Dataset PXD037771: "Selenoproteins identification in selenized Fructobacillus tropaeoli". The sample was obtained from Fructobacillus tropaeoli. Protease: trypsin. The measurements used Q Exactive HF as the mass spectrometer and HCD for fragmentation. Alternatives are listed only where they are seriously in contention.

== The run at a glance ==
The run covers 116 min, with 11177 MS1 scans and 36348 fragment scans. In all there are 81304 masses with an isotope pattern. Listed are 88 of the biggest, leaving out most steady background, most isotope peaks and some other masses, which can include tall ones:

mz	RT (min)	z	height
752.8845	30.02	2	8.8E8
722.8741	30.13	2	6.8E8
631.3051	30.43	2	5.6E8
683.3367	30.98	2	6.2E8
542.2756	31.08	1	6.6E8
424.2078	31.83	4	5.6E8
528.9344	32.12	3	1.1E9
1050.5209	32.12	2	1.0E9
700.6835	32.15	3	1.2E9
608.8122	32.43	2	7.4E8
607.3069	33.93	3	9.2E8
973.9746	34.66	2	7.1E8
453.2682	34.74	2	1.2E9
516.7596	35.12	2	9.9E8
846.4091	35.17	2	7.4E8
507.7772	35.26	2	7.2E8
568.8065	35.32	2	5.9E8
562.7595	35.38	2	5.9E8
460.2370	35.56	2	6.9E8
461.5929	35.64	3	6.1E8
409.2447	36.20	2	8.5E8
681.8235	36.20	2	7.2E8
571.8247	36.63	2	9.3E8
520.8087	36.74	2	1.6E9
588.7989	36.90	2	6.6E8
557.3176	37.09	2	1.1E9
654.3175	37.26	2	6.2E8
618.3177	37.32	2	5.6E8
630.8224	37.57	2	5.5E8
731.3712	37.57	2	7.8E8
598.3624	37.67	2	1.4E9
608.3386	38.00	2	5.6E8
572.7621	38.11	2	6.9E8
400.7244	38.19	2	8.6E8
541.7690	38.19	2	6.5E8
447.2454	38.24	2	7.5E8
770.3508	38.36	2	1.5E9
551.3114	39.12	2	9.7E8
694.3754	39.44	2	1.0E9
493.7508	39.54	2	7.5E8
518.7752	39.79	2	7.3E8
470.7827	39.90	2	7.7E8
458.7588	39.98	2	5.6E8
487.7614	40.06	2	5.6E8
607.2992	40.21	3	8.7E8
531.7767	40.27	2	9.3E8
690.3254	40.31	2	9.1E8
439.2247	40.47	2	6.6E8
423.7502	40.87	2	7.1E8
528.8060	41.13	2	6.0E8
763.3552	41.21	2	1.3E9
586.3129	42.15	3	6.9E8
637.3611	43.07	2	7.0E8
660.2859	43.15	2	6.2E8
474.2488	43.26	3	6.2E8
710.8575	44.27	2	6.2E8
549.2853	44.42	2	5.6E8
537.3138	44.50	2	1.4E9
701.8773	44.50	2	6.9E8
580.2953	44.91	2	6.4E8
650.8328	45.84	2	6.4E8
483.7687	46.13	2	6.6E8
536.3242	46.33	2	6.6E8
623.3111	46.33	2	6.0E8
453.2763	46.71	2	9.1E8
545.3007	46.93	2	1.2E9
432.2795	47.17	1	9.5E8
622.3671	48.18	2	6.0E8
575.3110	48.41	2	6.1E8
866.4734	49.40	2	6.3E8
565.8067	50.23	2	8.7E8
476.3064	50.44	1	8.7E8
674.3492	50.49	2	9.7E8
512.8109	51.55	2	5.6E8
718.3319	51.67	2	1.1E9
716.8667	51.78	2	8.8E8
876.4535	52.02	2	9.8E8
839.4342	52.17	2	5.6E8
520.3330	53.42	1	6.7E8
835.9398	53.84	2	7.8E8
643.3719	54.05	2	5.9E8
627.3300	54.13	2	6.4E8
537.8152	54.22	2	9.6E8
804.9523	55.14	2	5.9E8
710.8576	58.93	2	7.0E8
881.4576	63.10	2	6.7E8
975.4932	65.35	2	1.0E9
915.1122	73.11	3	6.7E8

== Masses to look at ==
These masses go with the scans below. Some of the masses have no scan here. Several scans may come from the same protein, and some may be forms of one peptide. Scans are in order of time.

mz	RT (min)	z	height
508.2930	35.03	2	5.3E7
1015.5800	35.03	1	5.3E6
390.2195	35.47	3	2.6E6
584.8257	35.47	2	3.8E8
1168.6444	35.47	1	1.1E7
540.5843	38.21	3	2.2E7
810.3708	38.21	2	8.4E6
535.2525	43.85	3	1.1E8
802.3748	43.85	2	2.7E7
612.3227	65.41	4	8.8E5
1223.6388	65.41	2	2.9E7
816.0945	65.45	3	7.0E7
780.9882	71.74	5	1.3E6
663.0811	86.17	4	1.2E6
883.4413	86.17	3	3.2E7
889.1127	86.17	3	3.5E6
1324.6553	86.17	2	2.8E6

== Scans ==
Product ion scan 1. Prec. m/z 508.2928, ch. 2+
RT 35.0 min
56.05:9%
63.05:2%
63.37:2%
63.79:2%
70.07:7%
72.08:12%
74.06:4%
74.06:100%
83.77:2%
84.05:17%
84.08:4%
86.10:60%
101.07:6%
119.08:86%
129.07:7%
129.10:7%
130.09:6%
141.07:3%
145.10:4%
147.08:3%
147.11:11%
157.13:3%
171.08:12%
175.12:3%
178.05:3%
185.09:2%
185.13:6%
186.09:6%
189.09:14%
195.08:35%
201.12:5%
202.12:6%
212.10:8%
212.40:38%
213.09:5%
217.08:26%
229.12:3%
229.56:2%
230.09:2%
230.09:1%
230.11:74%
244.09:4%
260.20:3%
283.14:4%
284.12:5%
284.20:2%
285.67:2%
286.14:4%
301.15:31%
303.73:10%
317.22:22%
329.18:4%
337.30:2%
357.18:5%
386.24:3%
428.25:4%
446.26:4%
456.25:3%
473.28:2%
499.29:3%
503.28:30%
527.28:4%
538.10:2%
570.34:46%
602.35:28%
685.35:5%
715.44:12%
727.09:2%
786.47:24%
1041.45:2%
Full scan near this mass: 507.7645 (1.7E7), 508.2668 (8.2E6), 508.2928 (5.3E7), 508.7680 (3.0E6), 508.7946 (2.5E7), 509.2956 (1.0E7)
Identified fragments:
147.11  y1 +K
260.20  y2 +L
317.22  y3 +G
446.26  y4 +E
503.28  y5 +G
602.35  y6 +V
715.44  y7 +I
786.47  y8 +A
230.11  b2 +TQ
301.15  b3 +A
129.10  y1-H2O
130.09  y1-NH3
428.25  y4-H2O
212.10  b2-H2O
213.09  b2-NH3
283.14  b3-H2O
284.12  b3-NH3
74.06  a1
202.12  a2
499.29  prec-H2O++
157.13  internal-AI-CO
185.13  internal-AI
244.09  internal-GEG
284.20  internal-AIV
286.14  internal-VGE
357.18  internal-GEGL
72.08  immonium V
84.05  immonium E-H2O
84.08  immonium K-NH3
86.10  immonium L/I
101.07  immonium Q
Peptide matches:
1. TQAIVGEGLK (very high, 99%)

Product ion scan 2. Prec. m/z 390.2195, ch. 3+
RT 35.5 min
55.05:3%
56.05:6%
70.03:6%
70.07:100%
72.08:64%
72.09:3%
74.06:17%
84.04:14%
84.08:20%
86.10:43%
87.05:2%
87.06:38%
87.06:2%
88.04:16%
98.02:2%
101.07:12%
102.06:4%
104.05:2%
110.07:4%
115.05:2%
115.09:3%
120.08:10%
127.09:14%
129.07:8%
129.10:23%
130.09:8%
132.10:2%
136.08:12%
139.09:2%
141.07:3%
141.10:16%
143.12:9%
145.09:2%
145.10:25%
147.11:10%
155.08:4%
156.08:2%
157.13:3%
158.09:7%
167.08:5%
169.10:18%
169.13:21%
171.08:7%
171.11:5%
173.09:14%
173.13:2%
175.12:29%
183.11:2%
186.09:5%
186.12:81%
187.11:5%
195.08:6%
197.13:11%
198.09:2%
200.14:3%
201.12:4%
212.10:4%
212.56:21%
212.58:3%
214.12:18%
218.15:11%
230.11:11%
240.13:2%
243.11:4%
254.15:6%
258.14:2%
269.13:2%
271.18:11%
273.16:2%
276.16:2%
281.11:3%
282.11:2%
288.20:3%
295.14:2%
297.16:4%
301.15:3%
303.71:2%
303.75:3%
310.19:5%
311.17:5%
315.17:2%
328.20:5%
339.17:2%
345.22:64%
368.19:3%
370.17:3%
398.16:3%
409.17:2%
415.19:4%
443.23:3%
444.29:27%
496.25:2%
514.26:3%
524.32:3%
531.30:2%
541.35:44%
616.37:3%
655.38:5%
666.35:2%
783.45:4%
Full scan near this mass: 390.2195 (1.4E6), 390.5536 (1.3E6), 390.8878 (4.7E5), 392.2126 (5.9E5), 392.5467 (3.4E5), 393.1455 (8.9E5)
Identified fragments:
175.12  y1 +R
288.20  y2 +I
345.22  y3 +G
444.29  y4 +V
541.35  y5 +P
271.18  y5++
655.38  y6 +N
328.20  y6++
783.45  y8 +GA
214.12  b2 +NV
315.17  b3 +T
443.23  b5 +AG
514.26  b6 +A
158.09  y1-NH3
524.32  y5-NH3
297.16  b3-H2O
368.19  b4-H2O
496.25  b6-H2O
87.06  a1
186.12  a2
101.07  internal-AG-CO
129.07  internal-AG
143.12  internal-GI-CO
145.10  internal-TA-CO
155.08  internal-TA-H2O
169.13  internal-PV-CO
171.11  internal-GI
173.09  internal-TA
173.13  internal-VT-CO
183.11  internal-VT-H2O
186.09  internal-AN
197.13  internal-PV
201.12  internal-VT
212.10  internal-NP
230.11  internal-TAG
243.11  internal-GAN
254.15  internal-PVG
301.15  internal-TAGA
311.17  internal-NPV
70.07  immonium P
72.08  immonium V
74.06  immonium T
86.10  immonium L/I
Peptide matches:
1. NVTAGANPVGIR (very high, 99%)

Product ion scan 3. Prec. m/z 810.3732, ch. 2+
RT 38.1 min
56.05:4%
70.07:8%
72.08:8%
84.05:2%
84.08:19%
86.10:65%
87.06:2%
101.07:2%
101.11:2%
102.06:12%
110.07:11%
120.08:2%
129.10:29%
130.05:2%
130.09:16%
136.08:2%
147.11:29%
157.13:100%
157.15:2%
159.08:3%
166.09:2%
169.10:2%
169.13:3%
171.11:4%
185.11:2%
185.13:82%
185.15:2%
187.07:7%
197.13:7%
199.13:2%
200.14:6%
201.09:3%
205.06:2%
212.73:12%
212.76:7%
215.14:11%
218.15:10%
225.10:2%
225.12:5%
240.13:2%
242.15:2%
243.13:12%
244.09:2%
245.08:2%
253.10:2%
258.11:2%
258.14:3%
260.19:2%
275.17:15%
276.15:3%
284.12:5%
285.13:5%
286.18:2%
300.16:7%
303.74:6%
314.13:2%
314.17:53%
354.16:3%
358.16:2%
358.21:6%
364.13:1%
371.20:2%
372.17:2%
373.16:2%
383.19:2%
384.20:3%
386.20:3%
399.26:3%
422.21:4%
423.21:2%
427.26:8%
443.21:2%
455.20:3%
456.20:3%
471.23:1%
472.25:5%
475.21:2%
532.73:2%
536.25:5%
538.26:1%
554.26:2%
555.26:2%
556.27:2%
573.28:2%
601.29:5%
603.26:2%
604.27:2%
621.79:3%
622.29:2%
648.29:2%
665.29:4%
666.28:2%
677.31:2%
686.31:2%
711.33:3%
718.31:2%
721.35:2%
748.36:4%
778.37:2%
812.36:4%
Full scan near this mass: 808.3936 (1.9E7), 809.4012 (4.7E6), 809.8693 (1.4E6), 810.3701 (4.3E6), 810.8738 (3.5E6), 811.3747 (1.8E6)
Identified fragments:
147.11  y1 +K
218.15  y2 +A
275.17  y3 +G
422.21  y4 +M[Oxidation]
536.25  y5 +N
665.29  y6 +E
812.36  y7 +F
475.21  y8++ +H
532.73  y9++ +D
718.31  y12++ +ELE
185.13  b2 +AI
314.17  b3 +E
427.26  b4 +L
129.10  y1-H2O
130.09  y1-NH3
200.14  y2-H2O
258.14  y3-NH3
358.21  y4-CH4SO
601.29  y6-CH4SO
748.36  y7-CH4SO
443.21  y8-CH4SO++
686.31  y12-CH4SO++
157.13  a2
286.18  a3
399.26  a4
778.37  prec-CH4SO++
205.06  internal-M[Oxidation]G
215.14  internal-IE-CO
225.10  internal-DH-CO
225.12  internal-IE-H2O
243.13  internal-IE
244.09  internal-EN
245.08  internal-ED
253.10  internal-DH
358.16  internal-LED
372.17  internal-ELE
84.05  immonium E-H2O
84.08  immonium K-NH3
86.10  immonium L/I
87.06  immonium N
101.11  immonium K
102.06  immonium E
110.07  immonium H
120.08  immonium F
Peptide matches:
1. AIELEDHFENM[Oxidation]GAK (very high, 99%)

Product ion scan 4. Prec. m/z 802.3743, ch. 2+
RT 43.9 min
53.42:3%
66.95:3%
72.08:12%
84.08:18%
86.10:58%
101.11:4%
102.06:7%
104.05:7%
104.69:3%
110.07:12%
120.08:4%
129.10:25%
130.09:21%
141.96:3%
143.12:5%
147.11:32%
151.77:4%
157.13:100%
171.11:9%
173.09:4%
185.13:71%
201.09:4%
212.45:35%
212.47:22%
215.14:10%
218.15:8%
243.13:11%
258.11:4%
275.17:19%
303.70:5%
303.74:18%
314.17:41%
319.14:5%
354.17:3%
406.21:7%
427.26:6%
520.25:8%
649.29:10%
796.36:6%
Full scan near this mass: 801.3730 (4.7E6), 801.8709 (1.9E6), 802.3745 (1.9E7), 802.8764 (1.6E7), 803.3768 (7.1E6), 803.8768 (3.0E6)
Compared with scan 3, this peptide measures about 16.00 Da lighter. Shared peaks include scan 3's b2, b3, b4, y1, y2 and y3. Shifted by that mass: that scan's y4 to 406.21, y5 to 520.25, y6 to 649.29, y7 to 796.36.
Identified fragments:
147.11  y1 +K
218.15  y2 +A
275.17  y3 +G
406.21  y4 +M
520.25  y5 +N
649.29  y6 +E
796.36  y7 +F
185.13  b2 +AI
314.17  b3 +E
427.26  b4 +L
129.10  y1-H2O
130.09  y1-NH3
157.13  a2
215.14  internal-IE-CO
243.13  internal-IE
84.08  immonium K-NH3
86.10  immonium L/I
101.11  immonium K
102.06  immonium E
104.05  immonium M
110.07  immonium H
120.08  immonium F
Peptide matches:
1. AIELEDHFENMGAK (very high, 99%)

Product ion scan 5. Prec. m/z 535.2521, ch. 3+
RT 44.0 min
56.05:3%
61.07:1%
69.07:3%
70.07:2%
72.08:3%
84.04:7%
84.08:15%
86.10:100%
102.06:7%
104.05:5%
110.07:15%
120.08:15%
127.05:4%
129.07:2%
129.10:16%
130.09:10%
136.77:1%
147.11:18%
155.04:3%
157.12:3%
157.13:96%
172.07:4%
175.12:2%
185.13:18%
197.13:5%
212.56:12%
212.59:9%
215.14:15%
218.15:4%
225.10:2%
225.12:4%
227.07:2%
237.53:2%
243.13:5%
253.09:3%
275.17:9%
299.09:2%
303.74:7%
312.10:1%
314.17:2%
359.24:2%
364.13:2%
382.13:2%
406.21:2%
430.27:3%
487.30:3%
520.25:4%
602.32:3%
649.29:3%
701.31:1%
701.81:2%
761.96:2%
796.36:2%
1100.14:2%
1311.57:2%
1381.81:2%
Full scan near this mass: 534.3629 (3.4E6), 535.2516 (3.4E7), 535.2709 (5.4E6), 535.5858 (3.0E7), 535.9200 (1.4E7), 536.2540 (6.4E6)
The same neutral mass as scan 4, in a different charge state and at about the same time. Recurring here: scan 4's b3, y1, y2, y3, y4, y5, y6 and y7.
Identified fragments:
147.11  y1 +K
218.15  y2 +A
275.17  y3 +G
406.21  y4 +M
520.25  y5 +N
649.29  y6 +E
796.36  y7 +F
185.13  b2 +AI
314.17  b3 +E
129.10  y1-H2O
130.09  y1-NH3
701.31  y12-H2O++
701.81  y12-NH3++
1311.57  b11-H2O
157.13  a2
129.07  internal-GA
215.14  internal-IE-CO
225.10  internal-DH-CO
225.12  internal-IE-H2O
243.13  internal-IE
253.09  internal-DH
382.13  internal-EDH
84.04  immonium E-H2O
84.08  immonium K-NH3
86.10  immonium L/I
102.06  immonium E
104.05  immonium M
110.07  immonium H
120.08  immonium F
Peptide matches:
1. AIELEDHFENMGAK (very high, 99%)

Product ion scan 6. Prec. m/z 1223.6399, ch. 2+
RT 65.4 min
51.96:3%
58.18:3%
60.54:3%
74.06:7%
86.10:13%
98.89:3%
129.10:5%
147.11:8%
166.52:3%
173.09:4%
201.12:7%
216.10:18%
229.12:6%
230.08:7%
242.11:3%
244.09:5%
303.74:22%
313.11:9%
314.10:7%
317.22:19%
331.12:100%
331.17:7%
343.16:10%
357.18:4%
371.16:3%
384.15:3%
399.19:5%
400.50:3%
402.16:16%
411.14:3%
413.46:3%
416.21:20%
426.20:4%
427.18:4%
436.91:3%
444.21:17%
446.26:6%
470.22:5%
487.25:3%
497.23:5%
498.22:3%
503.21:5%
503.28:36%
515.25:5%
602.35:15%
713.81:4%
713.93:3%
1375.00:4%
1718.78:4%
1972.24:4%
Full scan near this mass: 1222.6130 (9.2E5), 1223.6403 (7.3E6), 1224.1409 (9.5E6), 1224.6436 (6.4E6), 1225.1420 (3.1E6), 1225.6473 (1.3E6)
Against scan 1, this peptide measures about 1430.69 Da heavier. Recurring here: that scan's y1, y3, y4, y5 and y6.
Identified fragments:
147.11  y1 +K
317.22  y3 +GL
446.26  y4 +E
503.28  y5 +G
602.35  y6 +V
216.10  b2 +TN
331.12  b3 +D
444.21  b4 +I
515.25  b5 +A
129.10  y1-H2O
313.11  b3-H2O
314.10  b3-NH3
426.20  b4-H2O
427.18  b4-NH3
497.23  b5-H2O
498.22  b5-NH3
74.06  a1
416.21  a4
487.25  a5
173.09  internal-TA
201.12  internal-TV
229.12  internal-DI
230.08  internal-ND
244.09  internal-AGD
343.16  internal-NDI
357.18  internal-DIAG
86.10  immonium L/I
Peptide matches:
1. TNDIAGDGTTTATVLTQAIVGEGLK (high, 90%)

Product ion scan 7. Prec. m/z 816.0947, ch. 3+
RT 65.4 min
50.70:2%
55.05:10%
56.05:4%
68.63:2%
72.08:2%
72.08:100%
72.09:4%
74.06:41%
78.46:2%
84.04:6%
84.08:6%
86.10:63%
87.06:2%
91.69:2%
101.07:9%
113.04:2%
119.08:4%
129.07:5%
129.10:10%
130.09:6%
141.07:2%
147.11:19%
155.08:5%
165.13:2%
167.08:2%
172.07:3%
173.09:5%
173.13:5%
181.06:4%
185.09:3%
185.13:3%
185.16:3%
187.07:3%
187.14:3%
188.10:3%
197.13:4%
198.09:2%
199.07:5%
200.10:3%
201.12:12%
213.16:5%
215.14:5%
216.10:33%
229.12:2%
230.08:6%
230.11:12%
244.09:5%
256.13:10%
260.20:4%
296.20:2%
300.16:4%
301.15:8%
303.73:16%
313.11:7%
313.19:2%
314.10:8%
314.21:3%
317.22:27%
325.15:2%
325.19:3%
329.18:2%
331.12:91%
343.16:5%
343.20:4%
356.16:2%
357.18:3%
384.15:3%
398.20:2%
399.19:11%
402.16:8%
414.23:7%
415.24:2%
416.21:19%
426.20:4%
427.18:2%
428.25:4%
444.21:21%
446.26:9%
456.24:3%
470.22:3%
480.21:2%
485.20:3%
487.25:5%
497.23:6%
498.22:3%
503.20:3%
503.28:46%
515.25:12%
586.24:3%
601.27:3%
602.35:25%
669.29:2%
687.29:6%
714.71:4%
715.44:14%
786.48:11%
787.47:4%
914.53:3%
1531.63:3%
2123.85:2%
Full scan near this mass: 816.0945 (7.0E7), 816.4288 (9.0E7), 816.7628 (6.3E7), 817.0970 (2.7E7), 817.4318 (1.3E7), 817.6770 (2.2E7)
The same neutral mass as scan 6, at another charge and at about the same time. The peaks in common include that scan's b3, b4, b5, y1, y3, y4, y5 and y6.
Identified fragments:
147.11  y1 +K
74.06  y1++
260.20  y2 +L
317.22  y3 +G
446.26  y4 +E
503.28  y5 +G
602.35  y6 +V
715.44  y7 +I
786.48  y8 +A
914.53  y9 +Q
216.10  b2 +TN
331.12  b3 +D
444.21  b4 +I
515.25  b5 +A
687.29  b7 +GD
129.10  y1-H2O
130.09  y1-NH3
428.25  y4-H2O
198.09  b2-H2O
199.07  b2-NH3
313.11  b3-H2O
314.10  b3-NH3
426.20  b4-H2O
427.18  b4-NH3
497.23  b5-H2O
498.22  b5-NH3
669.29  b7-H2O
188.10  a2
416.21  a4
487.25  a5
129.07  internal-AG
155.08  internal-TA-H2O
173.09  internal-TA
173.13  internal-TV-CO
185.13  internal-IA
185.16  internal-VL-CO
187.07  internal-GE
187.14  internal-LT-CO
197.13  internal-LT-H2O
200.10  internal-QA
201.12  internal-TV
213.16  internal-VL
215.14  internal-LT
229.12  internal-DI
230.08  internal-ND
230.11  internal-TQ
244.09  internal-AGD
296.20  internal-TVL-H2O
300.16  internal-DIA
301.15  internal-TQA
313.19  internal-QAI
314.21  internal-TVL
343.16  internal-NDI
414.23  internal-LTQA
72.08  immonium V
84.04  immonium E-H2O
84.08  immonium K-NH3
86.10  immonium L/I
87.06  immonium N
101.07  immonium Q
Peptide matches:
1. TNDIAGDGTTTATVLTQAIVGEGLK (very high, 99%)

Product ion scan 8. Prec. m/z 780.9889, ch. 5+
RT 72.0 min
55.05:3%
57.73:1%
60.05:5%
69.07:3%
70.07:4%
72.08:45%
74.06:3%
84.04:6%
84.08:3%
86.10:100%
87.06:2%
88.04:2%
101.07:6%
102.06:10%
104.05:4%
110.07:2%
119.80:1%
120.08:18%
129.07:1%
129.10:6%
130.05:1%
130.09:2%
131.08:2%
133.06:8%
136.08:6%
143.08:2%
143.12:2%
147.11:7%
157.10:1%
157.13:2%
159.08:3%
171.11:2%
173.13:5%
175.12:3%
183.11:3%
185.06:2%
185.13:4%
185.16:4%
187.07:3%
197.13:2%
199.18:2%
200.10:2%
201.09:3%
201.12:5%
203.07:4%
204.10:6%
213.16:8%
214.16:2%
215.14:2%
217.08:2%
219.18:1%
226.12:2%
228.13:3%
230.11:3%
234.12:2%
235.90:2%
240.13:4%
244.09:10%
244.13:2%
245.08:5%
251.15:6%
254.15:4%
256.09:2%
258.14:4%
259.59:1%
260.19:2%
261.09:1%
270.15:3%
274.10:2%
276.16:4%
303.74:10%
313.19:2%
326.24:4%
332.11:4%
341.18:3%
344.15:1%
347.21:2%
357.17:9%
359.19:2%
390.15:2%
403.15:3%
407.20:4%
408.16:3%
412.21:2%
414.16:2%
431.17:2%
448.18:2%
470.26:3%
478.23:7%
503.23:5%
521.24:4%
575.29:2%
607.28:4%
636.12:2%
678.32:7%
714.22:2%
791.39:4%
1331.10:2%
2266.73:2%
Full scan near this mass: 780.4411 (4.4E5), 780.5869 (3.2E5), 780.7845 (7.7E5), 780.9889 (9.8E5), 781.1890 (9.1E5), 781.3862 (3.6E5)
Identified fragments:
147.11  y1 +K
74.06  y1++
276.16  y2 +E
407.20  y3 +M
204.10  y3++
478.23  y4 +A
607.28  y5 +E
678.32  y6 +A
791.39  y7 +I
251.15  b2 +LH
129.10  y1-H2O
130.09  y1-NH3
258.14  y2-H2O
131.08  internal-AS-CO
143.08  internal-AA
157.10  internal-VG
157.13  internal-IA-CO
159.08  internal-AS
173.13  internal-TV-CO
183.11  internal-TV-H2O
185.06  internal-SD-H2O
185.13  internal-IA
200.10  internal-AQ
201.09  internal-AE
201.12  internal-TV
203.07  internal-SD
217.08  internal-DE-CO
230.11  internal-SAA
244.13  internal-KD
245.08  internal-DE
256.09  internal-ASD-H2O
261.09  internal-EM
274.10  internal-ASD
313.19  internal-IAQ
332.11  internal-SDE
403.15  internal-ASDE
60.05  immonium S
72.08  immonium V
84.04  immonium E-H2O
84.08  immonium K-NH3
86.10  immonium L/I
88.04  immonium D
101.07  immonium Q
102.06  immonium E
104.05  immonium M
110.07  immonium H
Peptide matches:
1. LHEMSHTVSTKDEIAQIASISAASDEVGSLIAEAMEK isolated at M+2 (low, 60%)

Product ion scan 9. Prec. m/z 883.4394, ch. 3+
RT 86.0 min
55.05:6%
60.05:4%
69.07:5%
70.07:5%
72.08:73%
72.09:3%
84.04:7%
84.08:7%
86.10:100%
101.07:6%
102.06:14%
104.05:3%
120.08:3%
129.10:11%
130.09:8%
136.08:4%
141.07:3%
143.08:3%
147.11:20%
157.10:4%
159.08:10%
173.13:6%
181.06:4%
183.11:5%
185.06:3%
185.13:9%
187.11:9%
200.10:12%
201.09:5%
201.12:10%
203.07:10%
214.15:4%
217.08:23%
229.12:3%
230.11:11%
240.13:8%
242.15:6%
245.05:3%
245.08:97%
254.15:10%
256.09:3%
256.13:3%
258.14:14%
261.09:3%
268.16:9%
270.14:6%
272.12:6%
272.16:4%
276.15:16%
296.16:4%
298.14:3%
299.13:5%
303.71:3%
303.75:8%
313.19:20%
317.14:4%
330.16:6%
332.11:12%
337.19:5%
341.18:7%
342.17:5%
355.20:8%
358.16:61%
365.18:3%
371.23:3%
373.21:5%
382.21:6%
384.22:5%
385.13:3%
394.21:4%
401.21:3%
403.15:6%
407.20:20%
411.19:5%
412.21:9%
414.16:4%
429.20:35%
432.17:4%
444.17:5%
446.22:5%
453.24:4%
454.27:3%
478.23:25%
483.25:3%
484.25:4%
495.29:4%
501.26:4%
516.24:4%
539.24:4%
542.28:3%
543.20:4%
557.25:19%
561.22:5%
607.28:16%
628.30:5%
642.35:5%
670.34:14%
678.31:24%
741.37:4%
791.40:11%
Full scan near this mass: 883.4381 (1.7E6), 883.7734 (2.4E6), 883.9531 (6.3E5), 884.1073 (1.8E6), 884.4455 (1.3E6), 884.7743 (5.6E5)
Identified fragments:
147.11  y1 +K
276.15  y2 +E
407.20  y3 +M
478.23  y4 +A
607.28  y5 +E
678.31  y6 +A
791.40  y7 +I
245.08  b2 +DE
358.16  b3 +I
429.20  b4 +A
557.25  b5 +Q
670.34  b6 +I
741.37  b7 +A
129.10  y1-H2O
130.09  y1-NH3
258.14  y2-H2O
411.19  b4-H2O
539.24  b5-H2O
217.08  a2
330.16  a3
642.35  a6
141.07  internal-AS-H2O
143.08  internal-AA
157.10  internal-VG
159.08  internal-AS
173.13  internal-SI-CO
183.11  internal-SI-H2O
185.06  internal-SD-H2O
185.13  internal-IA
200.10  internal-AQ
201.09  internal-AE
201.12  internal-SI
203.07  internal-SD
214.15  internal-QI-CO
229.12  internal-EV
230.11  internal-SAA
242.15  internal-QI
254.15  internal-IAS-H2O
261.09  internal-ME
272.12  internal-AEA
272.16  internal-IAS
313.19  internal-IAQ
317.14  internal-SAAS
332.11  internal-SDE
371.23  internal-GSLI
384.22  internal-AQIA
60.05  immonium S
72.08  immonium V
84.04  immonium E-H2O
84.08  immonium K-NH3
86.10  immonium L/I
101.07  immonium Q
102.06  immonium E
104.05  immonium M
Peptide matches:
1. DEIAQIASISAASDEVGSLIAEAMEK (very high, 99%)

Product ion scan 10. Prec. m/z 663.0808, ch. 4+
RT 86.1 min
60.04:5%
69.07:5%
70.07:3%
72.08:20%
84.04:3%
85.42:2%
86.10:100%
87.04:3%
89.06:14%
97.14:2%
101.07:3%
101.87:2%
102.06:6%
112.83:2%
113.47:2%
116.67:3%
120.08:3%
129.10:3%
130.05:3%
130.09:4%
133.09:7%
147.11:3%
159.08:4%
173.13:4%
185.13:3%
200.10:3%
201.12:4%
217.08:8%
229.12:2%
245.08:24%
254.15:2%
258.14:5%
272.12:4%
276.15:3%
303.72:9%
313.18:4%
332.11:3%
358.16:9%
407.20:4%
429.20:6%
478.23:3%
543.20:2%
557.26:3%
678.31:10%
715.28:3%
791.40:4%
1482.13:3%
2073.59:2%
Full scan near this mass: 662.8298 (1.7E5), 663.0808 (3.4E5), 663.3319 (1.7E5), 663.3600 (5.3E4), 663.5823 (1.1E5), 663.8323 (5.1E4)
Identified fragments:
147.11  y1 +K
276.15  y2 +E
407.20  y3 +M
478.23  y4 +A
678.31  y6 +AE
791.40  y7 +I
245.08  b2 +DE
358.16  b3 +I
429.20  b4 +A
557.26  b5 +Q
129.10  y1-H2O
130.09  y1-NH3
258.14  y2-H2O
217.08  a2
159.08  internal-AS
173.13  internal-SI-CO
185.13  internal-IA
200.10  internal-AQ
201.12  internal-SI
229.12  internal-EV
272.12  internal-AEA
313.18  internal-IAQ
332.11  internal-SDE
60.04  immonium S
72.08  immonium V
84.04  immonium E-H2O
86.10  immonium L/I
101.07  immonium Q
102.06  immonium E
Peptide matches:
1. DEIAQIASISAASDEVGSLIAEAMEK isolated at M+1 (high, 90%)

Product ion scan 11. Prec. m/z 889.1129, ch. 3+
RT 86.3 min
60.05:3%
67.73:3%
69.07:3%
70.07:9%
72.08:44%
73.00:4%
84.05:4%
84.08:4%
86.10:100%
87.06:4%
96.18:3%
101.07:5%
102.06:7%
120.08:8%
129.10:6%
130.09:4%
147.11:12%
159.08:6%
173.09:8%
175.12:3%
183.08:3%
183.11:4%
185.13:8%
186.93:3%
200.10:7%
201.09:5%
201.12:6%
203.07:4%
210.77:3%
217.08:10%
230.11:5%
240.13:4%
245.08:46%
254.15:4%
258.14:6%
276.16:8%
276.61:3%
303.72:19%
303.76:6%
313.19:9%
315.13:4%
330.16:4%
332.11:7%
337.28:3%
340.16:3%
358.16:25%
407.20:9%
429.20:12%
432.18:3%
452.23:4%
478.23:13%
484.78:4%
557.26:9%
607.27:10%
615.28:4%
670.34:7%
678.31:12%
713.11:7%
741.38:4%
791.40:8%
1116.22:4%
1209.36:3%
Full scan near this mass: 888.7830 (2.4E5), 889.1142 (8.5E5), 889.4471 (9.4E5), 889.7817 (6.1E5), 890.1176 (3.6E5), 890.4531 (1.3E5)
Identified fragments:
147.11  y1 +K
276.16  y2 +E
245.08  b2 +DE
358.16  b3 +I
429.20  b4 +A
557.26  b5 +Q
670.34  b6 +I
741.38  b7 +A
129.10  y1-H2O
130.09  y1-NH3
258.14  y2-H2O
452.23  y8-NH3++
217.08  a2
330.16  a3
159.08  internal-AS
173.09  internal-AE-CO
183.08  internal-AE-H2O
183.11  internal-SI-H2O
185.13  internal-IA
200.10  internal-AQ
201.09  internal-AE
201.12  internal-SI
203.07  internal-SD
230.11  internal-SAA
313.19  internal-IAQ
332.11  internal-SDE
60.05  immonium S
72.08  immonium V
84.05  immonium E-H2O
84.08  immonium K-NH3
86.10  immonium L/I
101.07  immonium Q
102.06  immonium E
Peptide matches:
1. DEIAQIASISAASDEVGSLIAEAM[Oxidation]EK isolated at M+1 (moderate, 70%)

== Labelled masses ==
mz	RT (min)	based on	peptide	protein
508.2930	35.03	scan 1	TQAIVGEGLK	groEL
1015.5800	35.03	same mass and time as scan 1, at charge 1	TQAIVGEGLK	groEL
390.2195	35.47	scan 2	NVTAGANPVGIR	groEL
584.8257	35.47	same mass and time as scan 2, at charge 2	NVTAGANPVGIR	groEL
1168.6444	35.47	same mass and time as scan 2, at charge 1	NVTAGANPVGIR	groEL
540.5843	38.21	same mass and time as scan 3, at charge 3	AIELEDHFENM[Oxidation]GAK	groEL
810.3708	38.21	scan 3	AIELEDHFENM[Oxidation]GAK	groEL
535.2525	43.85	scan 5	AIELEDHFENMGAK	groEL
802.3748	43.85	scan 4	AIELEDHFENMGAK	groEL
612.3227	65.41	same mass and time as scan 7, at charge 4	TNDIAGDGTTTATVLTQAIVGEGLK	groEL
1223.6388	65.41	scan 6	TNDIAGDGTTTATVLTQAIVGEGLK	groEL
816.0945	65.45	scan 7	TNDIAGDGTTTATVLTQAIVGEGLK	groEL
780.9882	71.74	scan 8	LHEMSHTVSTKDEIAQIASISAASDEVGSLIAEAMEK isolated at M+2 (uncertain)	groEL, if the peptide is right
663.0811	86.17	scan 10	DEIAQIASISAASDEVGSLIAEAMEK isolated at M+1	groEL
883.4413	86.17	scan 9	DEIAQIASISAASDEVGSLIAEAMEK	groEL
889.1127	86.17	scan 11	DEIAQIASISAASDEVGSLIAEAM[Oxidation]EK isolated at M+1 (uncertain)	groEL, if the peptide is right
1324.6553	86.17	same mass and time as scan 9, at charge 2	DEIAQIASISAASDEVGSLIAEAMEK	groEL

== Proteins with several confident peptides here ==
- Scans 1, 2, 3, 4, 5, 6, 7, 9 and 10: 5 peptides of Chaperonin GroEL (groEL, A0A3F3GZF0). These scans cover residues 58-71, 80-116 and 141-166 of its 540 residues. Scans 8 and 11 may belong here too.